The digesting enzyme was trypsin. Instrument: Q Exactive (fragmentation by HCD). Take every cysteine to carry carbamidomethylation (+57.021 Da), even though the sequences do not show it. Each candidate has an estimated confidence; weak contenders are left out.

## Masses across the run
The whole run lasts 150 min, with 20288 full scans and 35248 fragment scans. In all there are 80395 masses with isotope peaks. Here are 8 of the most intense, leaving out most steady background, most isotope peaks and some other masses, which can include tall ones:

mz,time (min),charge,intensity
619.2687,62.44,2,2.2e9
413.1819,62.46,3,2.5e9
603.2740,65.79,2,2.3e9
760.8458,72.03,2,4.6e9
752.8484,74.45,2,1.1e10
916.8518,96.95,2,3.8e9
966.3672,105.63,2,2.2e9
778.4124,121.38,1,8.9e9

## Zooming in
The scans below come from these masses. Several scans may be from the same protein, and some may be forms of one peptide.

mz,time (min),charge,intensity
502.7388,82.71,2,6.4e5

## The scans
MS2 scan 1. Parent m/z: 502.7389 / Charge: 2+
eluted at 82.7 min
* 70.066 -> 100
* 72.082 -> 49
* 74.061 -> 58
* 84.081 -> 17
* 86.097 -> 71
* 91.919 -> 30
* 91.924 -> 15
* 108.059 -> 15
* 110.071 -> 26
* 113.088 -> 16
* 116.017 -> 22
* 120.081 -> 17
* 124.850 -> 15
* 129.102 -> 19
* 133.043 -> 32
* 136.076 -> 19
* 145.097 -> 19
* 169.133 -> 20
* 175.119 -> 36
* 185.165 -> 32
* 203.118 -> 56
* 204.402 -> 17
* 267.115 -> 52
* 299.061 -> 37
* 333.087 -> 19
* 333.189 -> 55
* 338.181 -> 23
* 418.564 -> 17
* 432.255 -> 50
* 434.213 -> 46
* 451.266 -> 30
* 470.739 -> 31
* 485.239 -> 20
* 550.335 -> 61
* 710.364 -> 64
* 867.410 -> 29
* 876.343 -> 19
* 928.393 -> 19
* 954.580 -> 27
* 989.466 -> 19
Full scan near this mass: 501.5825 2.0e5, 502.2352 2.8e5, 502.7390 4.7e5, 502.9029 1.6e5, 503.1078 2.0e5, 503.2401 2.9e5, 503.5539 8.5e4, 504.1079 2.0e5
Ion assignments: 175.119 (y1+ +R), 338.181 (y2+ +Y), 451.266 (y3+ +I), 550.335 (y4+ +V), 710.364 (y5+ +C), 267.115 (a2+), 470.739 (precursor-CH4SO++), 72.082 (immonium V), 86.097 (immonium L/I), 120.081 (immonium F), 133.043 (immonium C(cam)), 136.076 (immonium Y)
Top hit: M[Oxidation]FCVIYR [fairly high]

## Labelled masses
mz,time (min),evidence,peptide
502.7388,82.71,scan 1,M[Oxidation]FCVIYR